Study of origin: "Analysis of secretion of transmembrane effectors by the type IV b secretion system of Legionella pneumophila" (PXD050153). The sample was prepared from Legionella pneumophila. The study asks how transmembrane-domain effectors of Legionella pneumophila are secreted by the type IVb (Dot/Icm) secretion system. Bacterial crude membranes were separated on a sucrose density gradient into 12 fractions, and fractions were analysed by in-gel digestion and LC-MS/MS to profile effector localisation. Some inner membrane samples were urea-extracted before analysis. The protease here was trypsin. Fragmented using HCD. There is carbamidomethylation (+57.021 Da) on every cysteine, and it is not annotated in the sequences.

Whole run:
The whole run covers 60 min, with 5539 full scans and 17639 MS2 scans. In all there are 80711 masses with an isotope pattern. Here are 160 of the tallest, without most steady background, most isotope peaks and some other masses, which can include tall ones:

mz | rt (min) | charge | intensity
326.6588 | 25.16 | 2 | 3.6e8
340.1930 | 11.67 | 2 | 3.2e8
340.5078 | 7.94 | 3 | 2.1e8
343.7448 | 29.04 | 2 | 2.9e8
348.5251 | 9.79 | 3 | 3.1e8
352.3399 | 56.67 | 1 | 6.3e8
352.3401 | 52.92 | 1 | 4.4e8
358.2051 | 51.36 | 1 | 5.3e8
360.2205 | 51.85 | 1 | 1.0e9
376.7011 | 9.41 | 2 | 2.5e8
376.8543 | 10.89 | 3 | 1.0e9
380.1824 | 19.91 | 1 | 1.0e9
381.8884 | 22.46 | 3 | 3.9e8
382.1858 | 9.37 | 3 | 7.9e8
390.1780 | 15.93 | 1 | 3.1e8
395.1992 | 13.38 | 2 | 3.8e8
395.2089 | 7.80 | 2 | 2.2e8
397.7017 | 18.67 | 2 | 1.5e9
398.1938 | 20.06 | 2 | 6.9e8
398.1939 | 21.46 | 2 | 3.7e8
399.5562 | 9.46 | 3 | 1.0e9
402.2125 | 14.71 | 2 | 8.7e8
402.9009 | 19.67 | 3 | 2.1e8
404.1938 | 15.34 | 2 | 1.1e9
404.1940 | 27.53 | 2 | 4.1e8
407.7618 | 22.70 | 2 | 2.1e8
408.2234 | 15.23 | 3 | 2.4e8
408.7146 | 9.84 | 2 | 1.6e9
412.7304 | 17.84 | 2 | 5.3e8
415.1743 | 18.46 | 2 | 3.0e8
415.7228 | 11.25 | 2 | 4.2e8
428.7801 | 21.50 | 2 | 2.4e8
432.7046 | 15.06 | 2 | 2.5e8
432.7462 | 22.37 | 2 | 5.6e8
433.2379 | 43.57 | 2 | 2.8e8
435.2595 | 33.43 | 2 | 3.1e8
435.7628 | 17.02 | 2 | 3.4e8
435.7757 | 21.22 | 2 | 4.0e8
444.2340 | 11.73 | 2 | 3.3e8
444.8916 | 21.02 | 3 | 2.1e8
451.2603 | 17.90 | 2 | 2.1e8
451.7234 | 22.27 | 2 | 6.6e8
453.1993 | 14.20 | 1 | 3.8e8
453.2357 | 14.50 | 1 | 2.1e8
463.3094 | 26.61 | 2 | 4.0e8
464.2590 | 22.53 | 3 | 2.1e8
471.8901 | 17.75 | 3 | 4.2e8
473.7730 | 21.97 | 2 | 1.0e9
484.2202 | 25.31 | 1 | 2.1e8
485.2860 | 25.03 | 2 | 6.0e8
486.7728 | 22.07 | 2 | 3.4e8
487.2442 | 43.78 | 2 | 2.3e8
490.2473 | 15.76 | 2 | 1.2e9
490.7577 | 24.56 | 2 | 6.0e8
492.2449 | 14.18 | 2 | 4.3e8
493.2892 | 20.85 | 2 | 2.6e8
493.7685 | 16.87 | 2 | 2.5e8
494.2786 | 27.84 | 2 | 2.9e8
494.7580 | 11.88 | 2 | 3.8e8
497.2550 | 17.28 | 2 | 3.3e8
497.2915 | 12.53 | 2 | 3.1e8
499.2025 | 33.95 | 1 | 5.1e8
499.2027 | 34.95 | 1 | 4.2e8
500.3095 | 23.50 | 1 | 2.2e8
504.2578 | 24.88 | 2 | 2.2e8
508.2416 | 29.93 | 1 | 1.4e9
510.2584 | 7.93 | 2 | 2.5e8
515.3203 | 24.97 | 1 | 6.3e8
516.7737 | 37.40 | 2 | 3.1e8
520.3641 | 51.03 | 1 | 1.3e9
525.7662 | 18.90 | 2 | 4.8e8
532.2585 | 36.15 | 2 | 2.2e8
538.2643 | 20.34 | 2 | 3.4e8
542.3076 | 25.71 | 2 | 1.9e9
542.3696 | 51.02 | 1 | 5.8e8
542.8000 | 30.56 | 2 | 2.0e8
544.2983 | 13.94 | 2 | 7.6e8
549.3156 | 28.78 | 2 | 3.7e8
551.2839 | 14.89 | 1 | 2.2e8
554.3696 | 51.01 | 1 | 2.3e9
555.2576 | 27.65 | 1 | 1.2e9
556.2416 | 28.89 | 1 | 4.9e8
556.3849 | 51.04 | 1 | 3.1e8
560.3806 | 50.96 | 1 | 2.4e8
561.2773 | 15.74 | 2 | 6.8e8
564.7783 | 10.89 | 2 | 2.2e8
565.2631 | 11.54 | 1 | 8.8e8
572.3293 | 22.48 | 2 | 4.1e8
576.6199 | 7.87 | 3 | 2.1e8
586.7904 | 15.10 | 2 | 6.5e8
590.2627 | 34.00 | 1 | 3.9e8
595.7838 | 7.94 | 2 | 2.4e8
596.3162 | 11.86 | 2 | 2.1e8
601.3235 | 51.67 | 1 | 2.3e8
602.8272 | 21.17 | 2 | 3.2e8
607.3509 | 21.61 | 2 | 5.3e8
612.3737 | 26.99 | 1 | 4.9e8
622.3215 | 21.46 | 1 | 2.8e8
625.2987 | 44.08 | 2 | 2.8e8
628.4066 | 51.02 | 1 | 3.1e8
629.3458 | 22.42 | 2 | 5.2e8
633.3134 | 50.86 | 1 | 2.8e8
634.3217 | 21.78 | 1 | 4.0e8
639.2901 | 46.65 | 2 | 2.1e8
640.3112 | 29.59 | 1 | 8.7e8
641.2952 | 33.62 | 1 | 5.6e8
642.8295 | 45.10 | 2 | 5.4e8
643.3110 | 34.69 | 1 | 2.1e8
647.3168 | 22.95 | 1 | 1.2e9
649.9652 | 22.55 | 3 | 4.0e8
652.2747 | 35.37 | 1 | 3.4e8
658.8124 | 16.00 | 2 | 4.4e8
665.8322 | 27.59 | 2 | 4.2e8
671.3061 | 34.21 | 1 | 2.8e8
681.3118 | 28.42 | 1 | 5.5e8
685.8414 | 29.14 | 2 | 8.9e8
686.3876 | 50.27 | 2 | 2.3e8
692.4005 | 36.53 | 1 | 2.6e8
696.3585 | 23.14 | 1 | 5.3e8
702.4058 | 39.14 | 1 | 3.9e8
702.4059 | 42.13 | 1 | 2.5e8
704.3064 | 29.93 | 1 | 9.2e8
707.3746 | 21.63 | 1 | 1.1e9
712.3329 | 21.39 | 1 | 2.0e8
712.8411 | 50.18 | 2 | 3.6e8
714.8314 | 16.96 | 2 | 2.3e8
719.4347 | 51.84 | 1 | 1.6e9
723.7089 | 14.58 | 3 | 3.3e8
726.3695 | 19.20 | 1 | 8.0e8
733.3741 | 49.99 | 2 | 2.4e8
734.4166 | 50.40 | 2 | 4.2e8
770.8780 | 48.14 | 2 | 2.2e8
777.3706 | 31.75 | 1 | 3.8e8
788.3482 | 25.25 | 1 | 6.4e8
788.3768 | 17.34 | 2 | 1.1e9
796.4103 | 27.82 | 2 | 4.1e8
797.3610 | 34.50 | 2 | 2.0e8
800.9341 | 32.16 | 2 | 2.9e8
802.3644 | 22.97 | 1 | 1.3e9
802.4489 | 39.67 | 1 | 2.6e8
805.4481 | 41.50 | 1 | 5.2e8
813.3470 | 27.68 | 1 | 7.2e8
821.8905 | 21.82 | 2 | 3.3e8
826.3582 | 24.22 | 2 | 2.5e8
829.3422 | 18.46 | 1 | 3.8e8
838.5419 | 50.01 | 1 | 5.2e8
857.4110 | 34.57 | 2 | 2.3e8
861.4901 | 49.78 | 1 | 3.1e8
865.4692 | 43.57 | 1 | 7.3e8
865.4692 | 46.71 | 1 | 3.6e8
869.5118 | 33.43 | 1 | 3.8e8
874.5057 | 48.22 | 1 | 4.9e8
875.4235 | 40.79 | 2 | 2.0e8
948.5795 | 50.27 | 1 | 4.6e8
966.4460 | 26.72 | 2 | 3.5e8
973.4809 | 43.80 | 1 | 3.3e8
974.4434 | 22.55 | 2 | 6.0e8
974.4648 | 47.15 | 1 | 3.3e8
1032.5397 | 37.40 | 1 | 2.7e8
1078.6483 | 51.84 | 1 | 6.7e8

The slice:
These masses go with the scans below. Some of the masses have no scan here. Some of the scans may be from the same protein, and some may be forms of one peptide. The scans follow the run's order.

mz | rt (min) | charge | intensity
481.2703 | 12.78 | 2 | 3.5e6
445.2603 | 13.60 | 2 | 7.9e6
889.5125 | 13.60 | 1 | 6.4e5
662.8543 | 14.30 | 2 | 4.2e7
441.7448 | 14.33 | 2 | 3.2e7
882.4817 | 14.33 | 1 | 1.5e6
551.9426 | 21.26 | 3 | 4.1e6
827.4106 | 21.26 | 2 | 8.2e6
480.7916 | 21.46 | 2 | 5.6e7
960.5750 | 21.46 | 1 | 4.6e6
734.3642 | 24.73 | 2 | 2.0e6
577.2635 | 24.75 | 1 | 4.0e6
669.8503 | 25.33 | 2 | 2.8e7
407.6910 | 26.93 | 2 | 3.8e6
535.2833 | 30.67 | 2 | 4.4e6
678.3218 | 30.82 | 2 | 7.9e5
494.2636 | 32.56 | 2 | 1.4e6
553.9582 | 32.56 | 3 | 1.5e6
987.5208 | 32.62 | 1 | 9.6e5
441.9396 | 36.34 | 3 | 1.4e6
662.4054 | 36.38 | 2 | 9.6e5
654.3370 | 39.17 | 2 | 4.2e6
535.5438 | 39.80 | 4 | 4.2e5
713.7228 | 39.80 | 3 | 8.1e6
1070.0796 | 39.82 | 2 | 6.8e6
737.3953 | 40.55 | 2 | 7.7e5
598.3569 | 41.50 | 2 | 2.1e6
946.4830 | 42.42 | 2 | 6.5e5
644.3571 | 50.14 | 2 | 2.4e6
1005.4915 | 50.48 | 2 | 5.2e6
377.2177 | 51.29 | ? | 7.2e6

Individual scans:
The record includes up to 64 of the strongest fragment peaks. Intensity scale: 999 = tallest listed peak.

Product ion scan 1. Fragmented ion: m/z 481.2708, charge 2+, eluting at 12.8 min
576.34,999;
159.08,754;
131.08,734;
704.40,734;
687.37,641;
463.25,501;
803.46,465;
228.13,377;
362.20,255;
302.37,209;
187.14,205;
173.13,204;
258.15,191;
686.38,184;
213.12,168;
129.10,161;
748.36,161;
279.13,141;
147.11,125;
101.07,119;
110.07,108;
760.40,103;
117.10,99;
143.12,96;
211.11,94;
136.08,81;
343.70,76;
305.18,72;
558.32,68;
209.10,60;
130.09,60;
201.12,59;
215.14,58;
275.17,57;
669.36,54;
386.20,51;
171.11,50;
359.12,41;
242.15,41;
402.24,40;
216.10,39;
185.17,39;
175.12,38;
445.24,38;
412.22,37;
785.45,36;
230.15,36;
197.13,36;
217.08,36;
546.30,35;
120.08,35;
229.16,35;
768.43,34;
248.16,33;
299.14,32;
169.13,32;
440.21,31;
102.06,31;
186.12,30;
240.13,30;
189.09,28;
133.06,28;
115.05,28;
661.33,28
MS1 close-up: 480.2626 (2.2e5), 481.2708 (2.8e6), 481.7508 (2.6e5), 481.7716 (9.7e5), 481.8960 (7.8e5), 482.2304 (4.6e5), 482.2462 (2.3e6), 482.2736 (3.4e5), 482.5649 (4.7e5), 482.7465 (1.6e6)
Peaks accounted for: 101.07 = immonium Q, 115.05 = int(GG), 129.10 = y1-18, 130.09 = y1-17, 131.08 = a2, 143.12 = int(AV-28), 147.11 = y1, 159.08 = b2, 171.11 = int(AV), 187.14 = int(LT-28), 197.13 = int(LT-18), 215.14 = int(LT), 216.10 = int(TGG), 228.13 = int(VQ), 230.15 = a3, 240.13 = b3-18, 242.15 = int(QL), 248.16 = y2, 258.15 = b3, 305.18 = y3, 343.70 = y7-18^2, 362.20 = y4, 386.20 = b4, 402.24 = y8^2, 445.24 = y5-18, 463.25 = y5, 558.32 = y6-18, 576.34 = y6, 686.38 = y7-18, 687.37 = y7-17, 704.40 = y7, 785.45 = y8-18, 803.46 = y8
Assignment: SAVQLTGGTK
Confidence: 0.99
Protein: Large ribosomal subunit protein uL3 (rplC, Q5ZYP3)

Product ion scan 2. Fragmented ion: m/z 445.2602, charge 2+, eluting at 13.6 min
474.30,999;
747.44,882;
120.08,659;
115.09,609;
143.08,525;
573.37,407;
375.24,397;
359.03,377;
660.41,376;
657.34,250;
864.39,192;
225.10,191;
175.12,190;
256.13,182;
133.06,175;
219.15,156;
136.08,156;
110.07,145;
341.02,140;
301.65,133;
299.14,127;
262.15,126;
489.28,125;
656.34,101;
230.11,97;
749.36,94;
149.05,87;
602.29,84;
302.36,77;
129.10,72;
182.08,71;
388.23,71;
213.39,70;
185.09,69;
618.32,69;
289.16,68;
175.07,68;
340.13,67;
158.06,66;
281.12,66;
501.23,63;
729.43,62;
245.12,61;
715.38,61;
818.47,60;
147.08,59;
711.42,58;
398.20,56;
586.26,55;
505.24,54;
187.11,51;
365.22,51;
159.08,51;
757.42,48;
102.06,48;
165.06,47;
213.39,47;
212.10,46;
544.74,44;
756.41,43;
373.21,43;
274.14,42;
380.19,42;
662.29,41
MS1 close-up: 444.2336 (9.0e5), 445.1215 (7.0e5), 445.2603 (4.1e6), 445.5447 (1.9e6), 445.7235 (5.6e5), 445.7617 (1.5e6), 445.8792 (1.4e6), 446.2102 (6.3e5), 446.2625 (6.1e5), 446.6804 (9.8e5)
Peaks accounted for: 115.09 = a2, 143.08 = b2, 147.08 = int(SS-28), 159.08 = int(AS), 175.07 = int(SS), 175.12 = y1, 187.11 = int(SV), 212.10 = b3-18, 230.11 = b3, 245.12 = y2-17, 256.13 = int(SSV-18), 262.15 = y2, 274.14 = int(SSV), 299.14 = b4-18, 365.22 = y7-18^2, 373.21 = int(SSVV), 375.24 = y3, 398.20 = b5-18, 474.30 = y4, 573.37 = y5, 660.41 = y6, 729.43 = y7-18, 747.44 = y7, 818.47 = y8
Assignment: AASSVVISR
Confidence: 0.99
Protein: UDP-N-acetylglucosamine--N-acetylmuramyl-(pentapeptide) pyrophosphoryl-undecaprenol N-acetylglucosamine transferase (murG, Q5ZXC4)

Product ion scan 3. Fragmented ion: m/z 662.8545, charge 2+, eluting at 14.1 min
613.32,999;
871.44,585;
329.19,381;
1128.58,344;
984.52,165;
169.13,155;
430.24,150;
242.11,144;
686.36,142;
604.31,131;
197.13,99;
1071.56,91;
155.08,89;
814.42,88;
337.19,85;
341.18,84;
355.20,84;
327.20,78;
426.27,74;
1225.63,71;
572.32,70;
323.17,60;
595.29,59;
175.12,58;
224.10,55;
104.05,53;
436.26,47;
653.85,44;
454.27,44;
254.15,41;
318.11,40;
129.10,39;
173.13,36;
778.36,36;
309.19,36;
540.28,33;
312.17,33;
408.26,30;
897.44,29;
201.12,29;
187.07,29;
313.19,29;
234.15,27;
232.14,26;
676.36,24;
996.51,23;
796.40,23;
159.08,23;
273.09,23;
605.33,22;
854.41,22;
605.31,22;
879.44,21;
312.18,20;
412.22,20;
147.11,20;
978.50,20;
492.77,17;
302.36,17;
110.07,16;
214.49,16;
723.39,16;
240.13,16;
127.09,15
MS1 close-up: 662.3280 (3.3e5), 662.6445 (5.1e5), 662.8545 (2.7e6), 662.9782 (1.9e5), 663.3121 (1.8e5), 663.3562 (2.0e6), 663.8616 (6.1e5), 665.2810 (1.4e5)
Peaks accounted for: no assignments
Assignment: no confident match

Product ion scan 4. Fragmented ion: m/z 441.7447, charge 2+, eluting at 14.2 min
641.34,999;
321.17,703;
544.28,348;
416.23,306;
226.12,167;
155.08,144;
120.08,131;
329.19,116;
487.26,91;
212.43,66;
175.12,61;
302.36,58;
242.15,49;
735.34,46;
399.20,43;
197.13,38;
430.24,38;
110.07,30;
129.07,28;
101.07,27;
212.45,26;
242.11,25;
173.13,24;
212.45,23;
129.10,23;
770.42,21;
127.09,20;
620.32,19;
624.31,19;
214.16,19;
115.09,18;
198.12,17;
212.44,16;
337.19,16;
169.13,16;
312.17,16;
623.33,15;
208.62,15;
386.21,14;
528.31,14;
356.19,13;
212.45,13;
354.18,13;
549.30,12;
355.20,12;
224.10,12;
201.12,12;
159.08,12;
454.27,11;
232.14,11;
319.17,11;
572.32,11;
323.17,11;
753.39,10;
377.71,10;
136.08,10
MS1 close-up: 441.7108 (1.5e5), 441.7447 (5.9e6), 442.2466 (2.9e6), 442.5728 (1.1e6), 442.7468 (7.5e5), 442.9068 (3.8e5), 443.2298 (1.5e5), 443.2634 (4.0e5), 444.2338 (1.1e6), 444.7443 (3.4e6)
Peaks accounted for: 101.07 = a2, 127.09 = int(PG-28), 129.07 = b2, 155.08 = int(PG), 175.12 = y1, 214.16 = a3, 224.10 = int(PGS-18), 226.12 = int(PGA), 242.11 = int(PGS), 242.15 = b3, 312.17 = y7-18^2, 319.17 = y3, 321.17 = y7^2, 323.17 = int(PGAP), 377.71 = y8^2, 399.20 = y4-17, 416.23 = y4, 487.26 = y5, 544.28 = y6, 623.33 = y7-18, 624.31 = y7-17, 641.34 = y7
Assignment: GAIPGAPGSR
Confidence: 0.99
Protein: Large ribosomal subunit protein uL3 (rplC, Q5ZYP3)

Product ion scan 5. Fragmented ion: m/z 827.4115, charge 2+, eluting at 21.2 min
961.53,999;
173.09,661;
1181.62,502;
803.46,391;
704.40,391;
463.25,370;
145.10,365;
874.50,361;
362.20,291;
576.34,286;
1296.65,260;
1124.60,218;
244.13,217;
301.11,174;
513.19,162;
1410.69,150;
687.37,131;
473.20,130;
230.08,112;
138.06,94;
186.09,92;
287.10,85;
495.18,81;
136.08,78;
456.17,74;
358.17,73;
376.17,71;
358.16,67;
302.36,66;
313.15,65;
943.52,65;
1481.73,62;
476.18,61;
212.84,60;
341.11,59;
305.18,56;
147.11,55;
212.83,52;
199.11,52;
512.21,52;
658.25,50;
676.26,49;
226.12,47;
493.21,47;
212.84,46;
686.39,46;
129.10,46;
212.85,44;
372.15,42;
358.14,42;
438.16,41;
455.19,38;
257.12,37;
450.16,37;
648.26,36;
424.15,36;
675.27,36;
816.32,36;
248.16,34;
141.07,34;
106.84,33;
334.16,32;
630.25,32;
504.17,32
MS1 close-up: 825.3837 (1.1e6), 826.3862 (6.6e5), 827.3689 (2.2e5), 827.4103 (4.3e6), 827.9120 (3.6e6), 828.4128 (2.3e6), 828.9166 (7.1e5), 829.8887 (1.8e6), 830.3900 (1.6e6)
Relative to scan 1, the neutral mass is about 692.28 Da heavier. Recurring here: that scan's y1, y2, y3, y4, y5, y6, y7 and y8.
Peaks accounted for: 129.10 = y1-18, 136.08 = immonium Y, 145.10 = a2, 147.11 = y1, 173.09 = b2, 186.09 = int(AN), 226.12 = b3-18, 230.08 = int(ND), 244.13 = b3, 248.16 = y2, 257.12 = int(AAN), 287.10 = int(NDG), 301.11 = int(AND), 305.18 = y3, 358.14 = int(ANDG), 358.17 = b4, 362.20 = y4, 372.15 = int(AAND), 450.16 = int(NDGY), 455.19 = b5-18, 456.17 = b5-17, 463.25 = y5, 473.20 = b5, 512.21 = b6-18, 513.19 = b6-17, 576.34 = y6, 675.27 = b7-18, 676.26 = b7-17, 686.39 = y7-18, 687.37 = y7-17, 704.40 = y7, 803.46 = y8, 874.50 = y9, 943.52 = y10-18, 961.53 = y10, 1124.60 = y11, 1181.62 = y12, 1296.65 = y13, 1410.69 = y14, 1481.73 = y15
Assignment: TAANDGYSAVQLTGGTK
Confidence: 0.99
Protein: Large ribosomal subunit protein uL3 (rplC, Q5ZYP3)

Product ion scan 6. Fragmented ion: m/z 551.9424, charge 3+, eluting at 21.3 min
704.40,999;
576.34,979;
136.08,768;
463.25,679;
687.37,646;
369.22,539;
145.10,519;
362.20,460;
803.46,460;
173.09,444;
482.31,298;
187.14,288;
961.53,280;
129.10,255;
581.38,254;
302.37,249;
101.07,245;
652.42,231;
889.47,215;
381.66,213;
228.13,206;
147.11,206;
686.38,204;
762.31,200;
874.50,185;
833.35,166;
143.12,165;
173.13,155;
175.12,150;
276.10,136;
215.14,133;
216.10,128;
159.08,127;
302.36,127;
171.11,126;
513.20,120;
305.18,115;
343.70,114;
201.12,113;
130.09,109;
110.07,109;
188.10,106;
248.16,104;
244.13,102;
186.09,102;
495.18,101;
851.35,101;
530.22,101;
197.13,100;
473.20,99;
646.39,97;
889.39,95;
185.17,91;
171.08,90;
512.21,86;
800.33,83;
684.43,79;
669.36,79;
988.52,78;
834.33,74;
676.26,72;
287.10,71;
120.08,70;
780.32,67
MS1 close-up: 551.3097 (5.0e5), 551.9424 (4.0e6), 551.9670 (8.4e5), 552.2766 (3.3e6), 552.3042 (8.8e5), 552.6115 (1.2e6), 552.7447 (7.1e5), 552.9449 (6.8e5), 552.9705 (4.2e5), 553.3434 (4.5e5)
Same neutral mass as scan 5, in a different charge state and at about the same time. Shared peaks include that scan's y3, y4, y5, y6, y7, y8, y9 and y10.
Peaks accounted for: 101.07 = immonium Q, 129.10 = y1-18, 130.09 = y1-17, 136.08 = immonium Y, 143.12 = int(AV-28), 145.10 = a2, 147.11 = y1, 159.08 = int(SA), 171.11 = int(AV), 173.09 = b2, 186.09 = int(AN), 187.14 = int(LT-28), 197.13 = int(LT-18), 215.14 = int(LT), 216.10 = int(TGG), 228.13 = int(VQ), 244.13 = b3, 248.16 = y2, 287.10 = int(NDG), 305.18 = y3, 343.70 = y7-18^2, 362.20 = y4, 463.25 = y5, 473.20 = b5, 512.21 = b6-18, 513.20 = b6-17, 530.22 = b6, 576.34 = y6, 676.26 = b7-17, 686.38 = y7-18, 687.37 = y7-17, 704.40 = y7, 762.31 = b8-18, 780.32 = b8, 803.46 = y8, 833.35 = b9-18, 834.33 = b9-17, 851.35 = b9, 874.50 = y9, 961.53 = y10
Assignment: TAANDGYSAVQLTGGTK
Confidence: 0.99
Protein: Large ribosomal subunit protein uL3 (rplC, Q5ZYP3)

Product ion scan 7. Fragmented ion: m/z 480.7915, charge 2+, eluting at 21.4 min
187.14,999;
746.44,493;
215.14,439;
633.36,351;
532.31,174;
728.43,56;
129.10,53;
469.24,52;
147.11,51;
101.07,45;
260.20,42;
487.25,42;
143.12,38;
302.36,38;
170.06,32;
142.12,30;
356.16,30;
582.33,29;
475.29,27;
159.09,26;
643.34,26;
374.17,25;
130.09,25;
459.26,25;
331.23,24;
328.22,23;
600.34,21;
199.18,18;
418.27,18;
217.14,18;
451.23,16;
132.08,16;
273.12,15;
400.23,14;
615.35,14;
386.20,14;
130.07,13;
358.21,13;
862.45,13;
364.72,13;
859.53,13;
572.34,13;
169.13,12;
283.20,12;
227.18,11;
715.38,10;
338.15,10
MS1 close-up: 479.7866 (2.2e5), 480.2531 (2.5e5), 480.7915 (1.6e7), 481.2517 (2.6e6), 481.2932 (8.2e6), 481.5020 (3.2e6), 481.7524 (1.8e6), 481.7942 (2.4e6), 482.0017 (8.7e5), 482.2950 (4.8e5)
Peaks accounted for: 129.10 = y1-18, 130.09 = y1-17, 147.11 = y1, 187.14 = a2, 199.18 = int(IL-28), 215.14 = b2, 227.18 = int(IL), 328.22 = b3, 364.72 = y7-18^2, 386.20 = int(EKAG), 532.31 = y5, 615.35 = y6-18, 633.36 = y6, 728.43 = y7-18, 746.44 = y7, 859.53 = y8
Assignment: TILTEKAGK
Confidence: 0.99
Protein: Large ribosomal subunit protein uL29 (rpmC, Q5ZYN5)

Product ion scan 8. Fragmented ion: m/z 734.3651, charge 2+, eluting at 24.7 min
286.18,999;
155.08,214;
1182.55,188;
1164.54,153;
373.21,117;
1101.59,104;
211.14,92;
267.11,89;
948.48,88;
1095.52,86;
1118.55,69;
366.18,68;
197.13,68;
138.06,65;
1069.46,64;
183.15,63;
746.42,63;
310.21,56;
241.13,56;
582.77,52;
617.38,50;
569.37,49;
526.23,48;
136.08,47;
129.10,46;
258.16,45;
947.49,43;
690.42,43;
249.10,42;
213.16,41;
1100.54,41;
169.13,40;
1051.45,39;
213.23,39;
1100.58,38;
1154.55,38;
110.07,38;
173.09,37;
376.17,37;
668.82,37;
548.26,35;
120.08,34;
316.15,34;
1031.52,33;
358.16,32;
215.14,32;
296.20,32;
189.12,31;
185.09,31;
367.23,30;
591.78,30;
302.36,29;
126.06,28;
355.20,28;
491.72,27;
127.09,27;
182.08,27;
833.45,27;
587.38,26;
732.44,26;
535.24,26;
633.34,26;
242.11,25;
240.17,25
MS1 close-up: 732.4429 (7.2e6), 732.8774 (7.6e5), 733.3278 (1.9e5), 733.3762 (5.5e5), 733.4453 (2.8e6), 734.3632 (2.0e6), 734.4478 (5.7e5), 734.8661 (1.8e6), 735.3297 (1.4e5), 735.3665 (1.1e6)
Peaks accounted for: 110.07 = immonium H, 127.09 = int(PG-28), 155.08 = int(PG), 169.13 = int(PV-28), 183.15 = a2, 185.09 = int(SP), 189.12 = y2, 197.13 = int(PV), 211.14 = b2, 242.11 = int(SPG), 249.10 = int(HE-18), 267.11 = int(HE), 286.18 = y3, 296.20 = int(PVV), 310.21 = b3, 355.20 = y4-18, 367.23 = int(PVVA), 373.21 = y4, 548.26 = b10^2, 582.77 = b11-18^2, 591.78 = b11^2, 617.38 = b6, 633.34 = int(PVVAHE), 668.82 = b13^2, 746.42 = b7, 833.45 = b8, 948.48 = b9, 1031.52 = b10-64, 1095.52 = b10, 1118.55 = b11-64, 1154.55 = a11, 1164.54 = b11-18, 1182.55 = b11
Assignment: IPVVAHESDM(+15.99)SPGL
Confidence: 0.99
Protein: UDP-N-acetylglucosamine--N-acetylmuramyl-(pentapeptide) pyrophosphoryl-undecaprenol N-acetylglucosamine transferase (murG, Q5ZXC4)

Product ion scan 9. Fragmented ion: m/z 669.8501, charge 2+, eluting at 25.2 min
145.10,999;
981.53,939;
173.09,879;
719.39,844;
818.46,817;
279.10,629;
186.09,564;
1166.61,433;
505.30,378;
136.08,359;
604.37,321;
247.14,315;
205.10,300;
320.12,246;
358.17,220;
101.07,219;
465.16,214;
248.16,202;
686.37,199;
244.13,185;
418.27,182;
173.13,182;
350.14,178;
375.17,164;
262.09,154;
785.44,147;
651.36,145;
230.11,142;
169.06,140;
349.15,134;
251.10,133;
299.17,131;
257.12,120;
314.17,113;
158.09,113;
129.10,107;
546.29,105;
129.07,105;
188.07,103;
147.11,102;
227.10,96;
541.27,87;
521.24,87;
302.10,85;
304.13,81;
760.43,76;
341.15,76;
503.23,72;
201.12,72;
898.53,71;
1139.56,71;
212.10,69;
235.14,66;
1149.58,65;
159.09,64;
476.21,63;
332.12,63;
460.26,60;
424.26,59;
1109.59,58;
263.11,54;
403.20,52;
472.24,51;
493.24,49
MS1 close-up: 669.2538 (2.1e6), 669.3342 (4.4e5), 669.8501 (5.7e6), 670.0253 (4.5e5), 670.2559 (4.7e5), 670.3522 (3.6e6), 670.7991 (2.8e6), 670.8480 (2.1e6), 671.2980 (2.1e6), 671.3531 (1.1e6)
Peaks accounted for: 101.07 = immonium Q, 129.07 = int(AG), 129.10 = y1-18, 136.08 = immonium Y, 145.10 = a2, 147.11 = y1, 158.09 = int(GQ-28), 173.09 = b2, 186.09 = int(GQ), 212.10 = b3-18, 230.11 = b3, 244.13 = int(VSG), 248.16 = y2, 257.12 = int(AGQ), 314.17 = int(VDV), 341.15 = b4-17, 349.15 = int(GQY), 358.17 = b4, 418.27 = y4, 493.24 = a5, 503.23 = b5-18, 505.30 = y5, 521.24 = b5, 546.29 = y10-18^2, 604.37 = y6, 719.39 = y7, 818.46 = y8, 981.53 = y9, 1109.59 = y10, 1149.58 = y11-17, 1166.61 = y11
Assignment: TAGQYVDVSGLTK
Confidence: 0.99
Protein: Large ribosomal subunit protein uL3 (rplC, Q5ZYP3)

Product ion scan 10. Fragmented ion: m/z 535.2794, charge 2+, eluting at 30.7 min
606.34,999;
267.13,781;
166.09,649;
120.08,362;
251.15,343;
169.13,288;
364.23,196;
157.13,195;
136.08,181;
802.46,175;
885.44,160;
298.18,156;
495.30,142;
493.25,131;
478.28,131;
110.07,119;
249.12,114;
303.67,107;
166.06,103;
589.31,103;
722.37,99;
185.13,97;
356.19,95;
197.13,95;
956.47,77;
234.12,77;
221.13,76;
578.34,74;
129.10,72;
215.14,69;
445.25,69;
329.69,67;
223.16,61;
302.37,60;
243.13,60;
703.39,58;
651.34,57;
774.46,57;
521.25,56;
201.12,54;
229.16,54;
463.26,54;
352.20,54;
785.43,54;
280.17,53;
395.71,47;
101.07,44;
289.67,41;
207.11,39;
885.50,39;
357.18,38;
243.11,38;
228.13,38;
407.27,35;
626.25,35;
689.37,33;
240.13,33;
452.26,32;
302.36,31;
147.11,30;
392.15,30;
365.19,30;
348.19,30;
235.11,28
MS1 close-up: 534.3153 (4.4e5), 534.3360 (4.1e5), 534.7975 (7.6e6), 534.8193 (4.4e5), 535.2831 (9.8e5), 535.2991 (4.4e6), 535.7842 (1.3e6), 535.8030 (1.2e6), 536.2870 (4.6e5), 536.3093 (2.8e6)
Peaks accounted for: 120.08 = immonium F, 129.10 = y1-18, 136.08 = immonium Y, 147.11 = y1, 157.13 = a2, 185.13 = b2, 348.19 = b3, 407.27 = y3, 651.34 = y5, 722.37 = y6, 885.44 = y7, 956.47 = y8
Assignment: LAYADEFIK
Confidence: 0.75
Alternative assignments: other (0.25)
Protein: ATP-dependent lipid A-core flippase (msbA, Q5ZUH9), if the peptide is right

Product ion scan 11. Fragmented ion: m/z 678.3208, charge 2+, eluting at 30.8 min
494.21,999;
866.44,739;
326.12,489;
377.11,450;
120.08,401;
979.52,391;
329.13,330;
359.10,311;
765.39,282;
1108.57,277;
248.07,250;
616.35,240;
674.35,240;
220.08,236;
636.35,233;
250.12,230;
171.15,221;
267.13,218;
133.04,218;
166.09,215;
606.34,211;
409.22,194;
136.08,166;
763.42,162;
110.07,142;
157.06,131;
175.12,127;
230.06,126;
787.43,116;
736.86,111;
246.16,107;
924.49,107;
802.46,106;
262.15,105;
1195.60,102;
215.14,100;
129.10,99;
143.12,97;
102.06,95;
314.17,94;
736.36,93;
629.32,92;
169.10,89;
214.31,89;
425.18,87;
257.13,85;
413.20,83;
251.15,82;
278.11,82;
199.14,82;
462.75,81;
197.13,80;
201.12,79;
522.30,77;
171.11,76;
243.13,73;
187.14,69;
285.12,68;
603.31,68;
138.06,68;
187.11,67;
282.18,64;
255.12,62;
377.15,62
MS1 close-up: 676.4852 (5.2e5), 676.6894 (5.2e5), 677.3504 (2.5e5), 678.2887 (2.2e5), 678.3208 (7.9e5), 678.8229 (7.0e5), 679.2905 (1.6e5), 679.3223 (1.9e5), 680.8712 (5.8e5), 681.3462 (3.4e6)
Peaks accounted for: 102.06 = immonium E, 120.08 = immonium F, 133.04 = a1, 175.12 = y1, 220.08 = a2, 230.06 = b2-18, 248.07 = b2, 262.15 = y2, 359.10 = b3-18, 377.11 = b3, 409.22 = y3, 522.30 = y4, 636.35 = y5, 765.39 = y6, 866.44 = y7, 979.52 = y8, 1108.57 = y9, 1195.60 = y10
Assignment: CSELTENIFSR
Confidence: 0.99
Protein: Acetyl-coenzyme A carboxylase carboxyl transferase subunit alpha (accA, Q5ZXE6)

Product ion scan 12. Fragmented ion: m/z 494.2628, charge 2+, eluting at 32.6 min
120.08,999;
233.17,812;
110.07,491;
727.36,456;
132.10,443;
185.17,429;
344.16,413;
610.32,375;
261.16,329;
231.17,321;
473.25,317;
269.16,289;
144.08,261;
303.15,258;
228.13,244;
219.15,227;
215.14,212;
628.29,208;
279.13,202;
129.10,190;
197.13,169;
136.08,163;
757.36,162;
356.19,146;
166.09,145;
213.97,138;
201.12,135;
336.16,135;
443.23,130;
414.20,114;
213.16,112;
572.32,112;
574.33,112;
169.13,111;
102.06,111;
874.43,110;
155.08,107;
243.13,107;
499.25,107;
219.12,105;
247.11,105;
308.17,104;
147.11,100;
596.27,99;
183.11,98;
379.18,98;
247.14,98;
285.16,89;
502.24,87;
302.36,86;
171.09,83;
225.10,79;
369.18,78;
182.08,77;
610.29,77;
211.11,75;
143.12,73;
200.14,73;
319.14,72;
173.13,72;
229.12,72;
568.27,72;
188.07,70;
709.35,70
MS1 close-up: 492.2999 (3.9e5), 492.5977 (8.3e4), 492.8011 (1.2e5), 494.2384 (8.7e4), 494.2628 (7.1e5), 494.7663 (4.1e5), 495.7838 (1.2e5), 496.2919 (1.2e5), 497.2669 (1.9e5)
Peaks accounted for: 102.06 = immonium E, 132.10 = y1, 200.14 = a2, 211.11 = b2-17, 213.16 = y2-18, 228.13 = b2, 231.17 = y2, 285.16 = b3, 414.20 = b4, 574.33 = y5, 610.32 = b6, 757.36 = b7, 874.43 = y8
Assignment: LNGEPVM(+15.99)VL
Confidence: 0.99
Protein: Acetyl-coenzyme A carboxylase carboxyl transferase subunit alpha (accA, Q5ZXE6)

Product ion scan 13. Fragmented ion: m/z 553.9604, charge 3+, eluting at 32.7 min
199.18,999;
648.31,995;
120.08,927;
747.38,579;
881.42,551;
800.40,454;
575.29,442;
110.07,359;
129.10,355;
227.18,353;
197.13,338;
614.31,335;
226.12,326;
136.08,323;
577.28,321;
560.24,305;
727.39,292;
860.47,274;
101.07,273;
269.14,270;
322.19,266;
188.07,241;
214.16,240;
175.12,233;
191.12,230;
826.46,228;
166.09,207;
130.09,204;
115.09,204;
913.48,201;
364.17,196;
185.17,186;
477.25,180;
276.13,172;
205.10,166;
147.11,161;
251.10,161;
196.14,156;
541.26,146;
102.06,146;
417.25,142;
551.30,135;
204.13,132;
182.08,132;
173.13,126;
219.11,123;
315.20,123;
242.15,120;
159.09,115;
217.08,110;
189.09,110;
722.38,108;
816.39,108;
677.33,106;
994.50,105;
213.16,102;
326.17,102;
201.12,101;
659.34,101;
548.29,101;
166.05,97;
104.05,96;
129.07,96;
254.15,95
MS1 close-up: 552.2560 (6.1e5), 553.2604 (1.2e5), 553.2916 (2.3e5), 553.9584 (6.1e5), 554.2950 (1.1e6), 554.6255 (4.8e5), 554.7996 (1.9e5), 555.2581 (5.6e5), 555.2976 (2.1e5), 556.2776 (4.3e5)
Peaks accounted for: 101.07 = a1, 102.06 = immonium E, 110.07 = immonium H, 120.08 = immonium F, 129.10 = y1-18, 130.09 = y1-17, 147.11 = y1, 204.13 = y2, 214.16 = a2, 242.15 = b2, 315.20 = a3, 326.17 = b3-17, 364.17 = y3, 477.25 = y4, 541.26 = b5-18, 548.29 = p-17^3, 551.30 = y9^2, 614.31 = y5, 659.34 = y11^2, 727.39 = y6, 816.39 = b7-18, 826.46 = y7
Assignment: QLTSEFQVIHLCGK
Confidence: 0.90
Protein: UDP-N-acetylglucosamine--N-acetylmuramyl-(pentapeptide) pyrophosphoryl-undecaprenol N-acetylglucosamine transferase (murG, Q5ZXC4)

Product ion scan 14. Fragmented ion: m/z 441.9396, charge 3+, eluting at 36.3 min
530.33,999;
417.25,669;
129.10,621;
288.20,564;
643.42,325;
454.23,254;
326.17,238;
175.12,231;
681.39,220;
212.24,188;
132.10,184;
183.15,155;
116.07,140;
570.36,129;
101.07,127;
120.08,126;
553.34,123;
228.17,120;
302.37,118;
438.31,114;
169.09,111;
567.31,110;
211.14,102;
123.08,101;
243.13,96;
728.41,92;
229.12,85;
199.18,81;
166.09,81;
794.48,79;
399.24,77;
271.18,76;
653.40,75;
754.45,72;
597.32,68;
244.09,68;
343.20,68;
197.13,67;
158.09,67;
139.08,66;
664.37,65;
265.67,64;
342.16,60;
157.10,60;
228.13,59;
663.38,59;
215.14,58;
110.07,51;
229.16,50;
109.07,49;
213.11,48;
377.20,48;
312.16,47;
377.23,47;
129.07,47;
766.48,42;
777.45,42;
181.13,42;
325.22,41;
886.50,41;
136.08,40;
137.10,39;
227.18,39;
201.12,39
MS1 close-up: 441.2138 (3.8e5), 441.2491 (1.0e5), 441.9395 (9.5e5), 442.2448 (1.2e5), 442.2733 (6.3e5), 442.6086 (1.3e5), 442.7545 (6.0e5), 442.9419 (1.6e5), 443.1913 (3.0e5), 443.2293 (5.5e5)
Peaks accounted for: 101.07 = immonium Q, 158.09 = y1-17, 175.12 = y1, 197.13 = int(VP), 199.18 = int(LI-28), 201.12 = int(LD-28), 211.14 = b2-17, 215.14 = int(IE-28), 227.18 = int(LI), 228.17 = b2, 229.12 = int(LD), 243.13 = int(IE), 244.09 = int(DQ), 265.67 = y4^2, 271.18 = y2-17, 288.20 = y2, 325.22 = b3, 326.17 = int(PLD), 377.23 = y6-18^2, 399.24 = y3-18, 417.25 = y3, 438.31 = b4, 454.23 = int(PLDQ), 530.33 = y4, 553.34 = b5, 567.31 = int(PLDQL), 643.42 = y5, 653.40 = a6, 663.38 = b6-18, 664.37 = b6-17, 681.39 = b6, 754.45 = y6-17, 766.48 = a7, 777.45 = b7-17, 794.48 = b7, 886.50 = y7
Assignment: KVPLDQLIELR
Confidence: 0.99
Protein: Acetyl-coenzyme A carboxylase carboxyl transferase subunit alpha (accA, Q5ZXE6)

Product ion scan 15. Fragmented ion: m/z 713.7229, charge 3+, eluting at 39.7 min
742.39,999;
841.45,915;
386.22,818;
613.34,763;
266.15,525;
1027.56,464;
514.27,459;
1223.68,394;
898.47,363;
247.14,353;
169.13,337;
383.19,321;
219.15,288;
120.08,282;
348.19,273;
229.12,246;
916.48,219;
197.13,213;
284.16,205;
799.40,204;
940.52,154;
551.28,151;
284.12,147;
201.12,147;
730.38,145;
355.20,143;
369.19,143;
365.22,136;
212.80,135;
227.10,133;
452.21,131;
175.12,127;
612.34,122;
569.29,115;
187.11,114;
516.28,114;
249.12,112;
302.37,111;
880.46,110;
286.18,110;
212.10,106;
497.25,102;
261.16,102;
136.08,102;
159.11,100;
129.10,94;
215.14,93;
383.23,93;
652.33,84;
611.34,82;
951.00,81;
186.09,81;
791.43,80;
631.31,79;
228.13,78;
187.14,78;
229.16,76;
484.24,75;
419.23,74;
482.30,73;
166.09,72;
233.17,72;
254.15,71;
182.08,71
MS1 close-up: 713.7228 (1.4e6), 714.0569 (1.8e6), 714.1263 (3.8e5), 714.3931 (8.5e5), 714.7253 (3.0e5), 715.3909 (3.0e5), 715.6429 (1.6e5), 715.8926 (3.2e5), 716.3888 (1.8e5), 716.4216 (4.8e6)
Peaks accounted for: 120.08 = immonium F, 159.11 = int(VS-28), 169.13 = int(VP-28), 175.12 = y1, 187.11 = int(VS), 197.13 = int(VP), 201.12 = int(VE-28), 212.10 = int(PN), 219.15 = a2, 227.10 = int(PE), 228.13 = int(VQ), 229.12 = int(VE), 247.14 = b2, 249.12 = y4-17^2, 266.15 = int(SVP-18), 284.12 = int(PEG), 284.16 = int(SVP), 286.18 = int(VSV), 348.19 = b3, 369.19 = y3-17, 383.19 = int(PEGV), 383.23 = int(VSVP), 386.22 = y3, 482.30 = int(PVSVV), 497.25 = y4-17, 514.27 = y4, 569.29 = int(PEGVSV), 611.34 = int(PVSVVE), 612.34 = y11^2, 613.34 = y5, 631.31 = b6, 730.38 = b7, 742.39 = y6, 799.40 = b8-18, 841.45 = y7, 898.47 = b9-18, 916.48 = b9, 940.52 = y8, 1027.56 = y9, 1223.68 = y11
Assignment: VFTPEGVSVPVSVVEVQPNR
Confidence: 0.99
Protein: Large ribosomal subunit protein uL3 (rplC, Q5ZYP3)

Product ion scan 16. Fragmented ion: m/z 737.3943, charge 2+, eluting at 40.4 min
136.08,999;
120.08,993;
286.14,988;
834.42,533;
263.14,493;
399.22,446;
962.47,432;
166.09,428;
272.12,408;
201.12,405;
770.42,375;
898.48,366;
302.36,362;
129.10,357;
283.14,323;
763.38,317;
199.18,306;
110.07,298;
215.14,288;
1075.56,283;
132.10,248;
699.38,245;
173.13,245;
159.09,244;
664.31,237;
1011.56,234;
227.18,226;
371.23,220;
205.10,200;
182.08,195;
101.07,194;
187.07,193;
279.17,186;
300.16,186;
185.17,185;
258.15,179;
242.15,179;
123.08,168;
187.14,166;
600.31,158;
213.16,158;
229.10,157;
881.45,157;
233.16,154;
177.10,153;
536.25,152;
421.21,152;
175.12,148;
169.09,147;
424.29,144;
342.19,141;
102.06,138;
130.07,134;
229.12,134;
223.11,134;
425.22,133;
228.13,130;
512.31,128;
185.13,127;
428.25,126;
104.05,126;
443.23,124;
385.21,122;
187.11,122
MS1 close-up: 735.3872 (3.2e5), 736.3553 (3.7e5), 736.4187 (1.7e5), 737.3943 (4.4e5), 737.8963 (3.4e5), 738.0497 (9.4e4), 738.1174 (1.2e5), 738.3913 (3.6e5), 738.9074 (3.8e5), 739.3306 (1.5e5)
Peaks accounted for: 101.07 = immonium Q, 104.05 = immonium M, 175.12 = y1, 187.07 = b2, 258.15 = a3, 286.14 = b3, 371.23 = a4, 399.22 = b4, 512.31 = b5, 536.25 = y4, 600.31 = y5-64, 664.31 = y5, 699.38 = y6-64, 763.38 = y6, 770.42 = y7-64, 834.42 = y7, 898.48 = y8-64, 962.47 = y8, 1011.56 = y9-64, 1075.56 = y9
Assignment: ADVLLQAVQDVM(+15.99)R
Confidence: 0.99
Protein: UDP-N-acetylglucosamine--N-acetylmuramyl-(pentapeptide) pyrophosphoryl-undecaprenol N-acetylglucosamine transferase (murG, Q5ZXC4)

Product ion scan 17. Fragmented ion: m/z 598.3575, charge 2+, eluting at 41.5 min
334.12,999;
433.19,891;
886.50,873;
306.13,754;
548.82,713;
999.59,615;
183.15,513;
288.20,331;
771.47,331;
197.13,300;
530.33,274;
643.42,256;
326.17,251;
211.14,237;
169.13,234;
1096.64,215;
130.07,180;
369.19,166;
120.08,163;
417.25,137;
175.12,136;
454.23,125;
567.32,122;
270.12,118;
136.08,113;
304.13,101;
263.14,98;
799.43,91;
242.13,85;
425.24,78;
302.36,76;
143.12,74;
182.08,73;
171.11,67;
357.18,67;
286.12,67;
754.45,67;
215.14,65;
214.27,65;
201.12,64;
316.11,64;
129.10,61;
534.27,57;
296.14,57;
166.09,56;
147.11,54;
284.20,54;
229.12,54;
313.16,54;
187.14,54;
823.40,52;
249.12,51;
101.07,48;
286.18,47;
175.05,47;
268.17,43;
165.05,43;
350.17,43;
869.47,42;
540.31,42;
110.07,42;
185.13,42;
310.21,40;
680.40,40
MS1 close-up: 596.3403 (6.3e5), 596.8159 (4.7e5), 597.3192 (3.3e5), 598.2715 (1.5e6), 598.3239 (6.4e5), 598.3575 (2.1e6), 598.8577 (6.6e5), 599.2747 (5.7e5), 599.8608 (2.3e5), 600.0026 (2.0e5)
Relative to scan 14, the neutral mass is about 128.10 Da lighter. The peaks in common include scan 14's y1, y2, y3, y4, y5 and y7. Moved by the same mass: that scan's b3 to 197.13 (b2 here), b4 to 310.21 (b3 here), b5 to 425.24 (b4 here).
Peaks accounted for: 101.07 = immonium Q, 169.13 = a2, 175.12 = y1, 183.15 = int(PL-28), 197.13 = b2, 201.12 = int(LD-28), 211.14 = int(PL), 229.12 = int(LD), 288.20 = y2, 310.21 = b3, 326.17 = int(PLD), 357.18 = int(LDQ), 417.25 = y3, 425.24 = b4, 454.23 = int(PLDQ), 530.33 = y4, 540.31 = y9-17^2, 548.82 = y9^2, 567.32 = int(PLDQL), 643.42 = y5, 680.40 = int(PLDQLI), 754.45 = y6-17, 771.47 = y6, 869.47 = y7-17, 886.50 = y7, 999.59 = y8, 1096.64 = y9
Assignment: VPLDQLIELR
Confidence: 0.99
Protein: Acetyl-coenzyme A carboxylase carboxyl transferase subunit alpha (accA, Q5ZXE6)

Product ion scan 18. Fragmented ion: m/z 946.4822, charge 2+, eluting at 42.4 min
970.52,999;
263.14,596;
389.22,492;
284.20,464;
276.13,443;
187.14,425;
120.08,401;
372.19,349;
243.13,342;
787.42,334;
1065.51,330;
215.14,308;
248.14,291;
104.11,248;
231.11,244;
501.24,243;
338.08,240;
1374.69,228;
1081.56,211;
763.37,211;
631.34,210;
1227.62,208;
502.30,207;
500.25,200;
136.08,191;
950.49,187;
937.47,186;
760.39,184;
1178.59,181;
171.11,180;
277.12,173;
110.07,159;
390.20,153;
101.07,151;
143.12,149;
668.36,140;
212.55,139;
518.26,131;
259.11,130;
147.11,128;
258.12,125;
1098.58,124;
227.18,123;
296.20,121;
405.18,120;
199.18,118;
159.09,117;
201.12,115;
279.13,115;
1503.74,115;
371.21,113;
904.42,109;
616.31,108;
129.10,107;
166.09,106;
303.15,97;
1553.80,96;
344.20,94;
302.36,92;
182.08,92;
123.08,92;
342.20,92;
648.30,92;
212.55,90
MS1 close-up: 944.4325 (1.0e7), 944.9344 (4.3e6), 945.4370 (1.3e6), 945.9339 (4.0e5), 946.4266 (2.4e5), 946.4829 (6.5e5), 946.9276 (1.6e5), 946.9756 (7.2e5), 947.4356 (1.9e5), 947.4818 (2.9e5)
Peaks accounted for: 101.07 = a1, 120.08 = immonium F, 129.10 = y1-18, 147.11 = y1, 215.14 = int(LE-28), 243.13 = int(LE), 248.14 = a2, 258.12 = b2-18, 259.11 = b2-17, 276.13 = b2, 277.12 = int(EF), 371.21 = b3-18, 372.19 = b3-17, 389.22 = b3, 390.20 = int(FLE), 405.18 = int(FEQ), 500.25 = b4-18, 501.24 = b4-17, 502.30 = y4, 518.26 = b4, 631.34 = y5, 648.30 = b5-17, 760.39 = y6, 904.42 = b7-18, 937.47 = p-18^2, 970.52 = y8, 1081.56 = y9-17, 1098.58 = y9, 1227.62 = y10, 1374.69 = y11, 1503.74 = b12
Assignment: QFLEFEQPIEELNQK
Confidence: 0.99
Protein: Acetyl-coenzyme A carboxylase carboxyl transferase subunit alpha (accA, Q5ZXE6)

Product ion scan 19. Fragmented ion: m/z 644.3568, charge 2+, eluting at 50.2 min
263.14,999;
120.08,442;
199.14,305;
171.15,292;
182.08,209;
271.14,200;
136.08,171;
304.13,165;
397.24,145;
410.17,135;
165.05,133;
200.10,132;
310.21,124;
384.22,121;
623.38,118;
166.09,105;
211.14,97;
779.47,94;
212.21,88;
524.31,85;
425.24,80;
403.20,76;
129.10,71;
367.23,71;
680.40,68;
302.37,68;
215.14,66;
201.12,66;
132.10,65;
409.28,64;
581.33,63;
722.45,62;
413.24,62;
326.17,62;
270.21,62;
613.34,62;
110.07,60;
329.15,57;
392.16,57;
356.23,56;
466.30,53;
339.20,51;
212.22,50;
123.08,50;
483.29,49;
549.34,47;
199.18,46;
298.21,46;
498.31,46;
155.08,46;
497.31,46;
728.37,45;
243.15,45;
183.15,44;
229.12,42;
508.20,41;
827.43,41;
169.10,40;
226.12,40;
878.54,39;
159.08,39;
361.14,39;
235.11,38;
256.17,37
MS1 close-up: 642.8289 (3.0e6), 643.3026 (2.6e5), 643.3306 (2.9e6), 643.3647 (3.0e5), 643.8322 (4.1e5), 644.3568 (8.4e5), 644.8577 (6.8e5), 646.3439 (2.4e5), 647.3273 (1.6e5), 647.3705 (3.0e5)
Peaks accounted for: 120.08 = immonium F, 166.09 = y1, 171.15 = a2, 183.15 = int(PL-28), 199.14 = b2, 211.14 = int(PL), 256.17 = int(VGV), 263.14 = y2, 298.21 = b3, 304.13 = int(GVM(+15.99)), 310.21 = int(PLV), 326.17 = int(DPL), 367.23 = int(PLVG), 392.16 = y3-18, 403.20 = int(VGVM(+15.99)), 410.17 = y3, 413.24 = b4, 425.24 = int(VDPL), 466.30 = int(PLVGV), 613.34 = int(PLVGVM(+15.99)), 623.38 = b6, 722.45 = b7, 779.47 = b8, 878.54 = b9
Assignment: VVVDPLVGVM(+15.99)PF
Confidence: 0.99
Protein: Succinate--CoA ligase [ADP-forming] subunit beta (sucC, Q5X7K6)

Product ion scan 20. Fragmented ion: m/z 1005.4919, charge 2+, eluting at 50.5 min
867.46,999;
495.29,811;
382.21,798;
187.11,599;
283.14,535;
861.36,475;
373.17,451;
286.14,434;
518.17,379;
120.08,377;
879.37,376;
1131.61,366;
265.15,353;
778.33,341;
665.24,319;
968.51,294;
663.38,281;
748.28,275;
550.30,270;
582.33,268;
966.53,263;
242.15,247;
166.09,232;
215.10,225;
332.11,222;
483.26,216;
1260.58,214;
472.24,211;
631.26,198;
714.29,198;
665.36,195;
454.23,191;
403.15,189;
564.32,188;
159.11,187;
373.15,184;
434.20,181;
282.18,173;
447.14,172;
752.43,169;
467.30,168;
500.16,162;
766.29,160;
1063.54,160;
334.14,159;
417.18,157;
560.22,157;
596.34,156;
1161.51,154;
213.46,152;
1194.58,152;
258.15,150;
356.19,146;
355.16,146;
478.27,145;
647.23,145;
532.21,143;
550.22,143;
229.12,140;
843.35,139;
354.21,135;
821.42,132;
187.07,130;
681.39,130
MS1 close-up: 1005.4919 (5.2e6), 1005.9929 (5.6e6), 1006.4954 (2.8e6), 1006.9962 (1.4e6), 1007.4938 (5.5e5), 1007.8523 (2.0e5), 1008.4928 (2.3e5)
Peaks accounted for: 120.08 = immonium F, 166.09 = y1, 229.12 = b2, 258.15 = int(SVA), 265.15 = y2, 283.14 = int(PGQ), 286.14 = int(VAD), 332.11 = int(DSE), 334.14 = int(DAF), 373.17 = int(SVAD), 382.21 = int(PGQV), 403.15 = int(SEDA), 447.14 = int(DSED), 495.29 = int(PGQVI), 560.22 = b5, 582.33 = int(PGQVIS), 631.26 = b6, 778.33 = b7, 861.36 = b8-18, 879.37 = b8, 1131.61 = y11, 1161.51 = b11, 1260.58 = b12
Assignment: IDSEDAFTPGQVISVADVF
Confidence: 0.99
Protein: Large ribosomal subunit protein uL3 (rplC, Q5ZYP3)

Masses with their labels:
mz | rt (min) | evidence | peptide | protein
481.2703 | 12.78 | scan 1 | SAVQLTGGTK | rplC
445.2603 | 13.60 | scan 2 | AASSVVISR | murG
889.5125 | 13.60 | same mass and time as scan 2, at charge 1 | AASSVVISR | murG
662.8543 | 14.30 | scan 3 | no label | -
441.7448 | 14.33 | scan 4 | GAIPGAPGSR | rplC
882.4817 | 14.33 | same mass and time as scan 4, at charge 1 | GAIPGAPGSR | rplC
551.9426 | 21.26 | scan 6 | TAANDGYSAVQLTGGTK | rplC
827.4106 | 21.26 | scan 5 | TAANDGYSAVQLTGGTK | rplC
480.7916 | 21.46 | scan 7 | TILTEKAGK | rpmC
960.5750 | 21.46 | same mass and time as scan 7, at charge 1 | TILTEKAGK | rpmC
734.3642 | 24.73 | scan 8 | IPVVAHESDM(+15.99)SPGL | murG
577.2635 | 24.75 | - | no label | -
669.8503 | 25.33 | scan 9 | TAGQYVDVSGLTK | rplC
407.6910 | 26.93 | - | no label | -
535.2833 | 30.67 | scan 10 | LAYADEFIK (uncertain) | msbA, if the peptide is right
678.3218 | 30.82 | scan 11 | CSELTENIFSR | accA
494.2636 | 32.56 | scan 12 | LNGEPVM(+15.99)VL | accA
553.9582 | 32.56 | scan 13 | QLTSEFQVIHLCGK | murG
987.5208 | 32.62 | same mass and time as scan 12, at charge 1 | LNGEPVM(+15.99)VL | accA
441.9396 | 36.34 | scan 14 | KVPLDQLIELR | accA
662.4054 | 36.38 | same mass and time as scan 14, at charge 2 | KVPLDQLIELR | accA
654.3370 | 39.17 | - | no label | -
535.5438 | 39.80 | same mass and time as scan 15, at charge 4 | VFTPEGVSVPVSVVEVQPNR | rplC
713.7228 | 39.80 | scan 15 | VFTPEGVSVPVSVVEVQPNR | rplC
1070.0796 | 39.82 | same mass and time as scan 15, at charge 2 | VFTPEGVSVPVSVVEVQPNR | rplC
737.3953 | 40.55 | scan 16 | ADVLLQAVQDVM(+15.99)R | murG
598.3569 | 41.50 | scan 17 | VPLDQLIELR | accA
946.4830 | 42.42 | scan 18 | QFLEFEQPIEELNQK | accA
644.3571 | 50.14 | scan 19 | VVVDPLVGVM(+15.99)PF | sucC
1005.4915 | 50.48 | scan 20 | IDSEDAFTPGQVISVADVF | rplC
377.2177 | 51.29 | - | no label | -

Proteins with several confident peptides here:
- Scans 1, 4, 5, 6, 9, 15 and 20: 6 peptides of Large ribosomal subunit protein uL3 (rplC, Q5ZYP3). These scans cover residues 15-34, 40-56, 85-116 and 193-202 of its 216 residues.
- Scans 2, 8, 13 and 16: 4 peptides of UDP-N-acetylglucosamine--N-acetylmuramyl-(pentapeptide) pyrophosphoryl-undecaprenol N-acetylglucosamine transferase (murG, Q5ZXC4). These scans cover residues 116-129, 212-225, 253-261 and 314-326 of its 363 residues.
- Scans 11, 12, 14, 17 and 18: 5 peptides of Acetyl-coenzyme A carboxylase carboxyl transferase subunit alpha (accA, Q5ZXE6). These scans cover residues 4-18, 44-54, 105-113 and 296-306 of its 317 residues.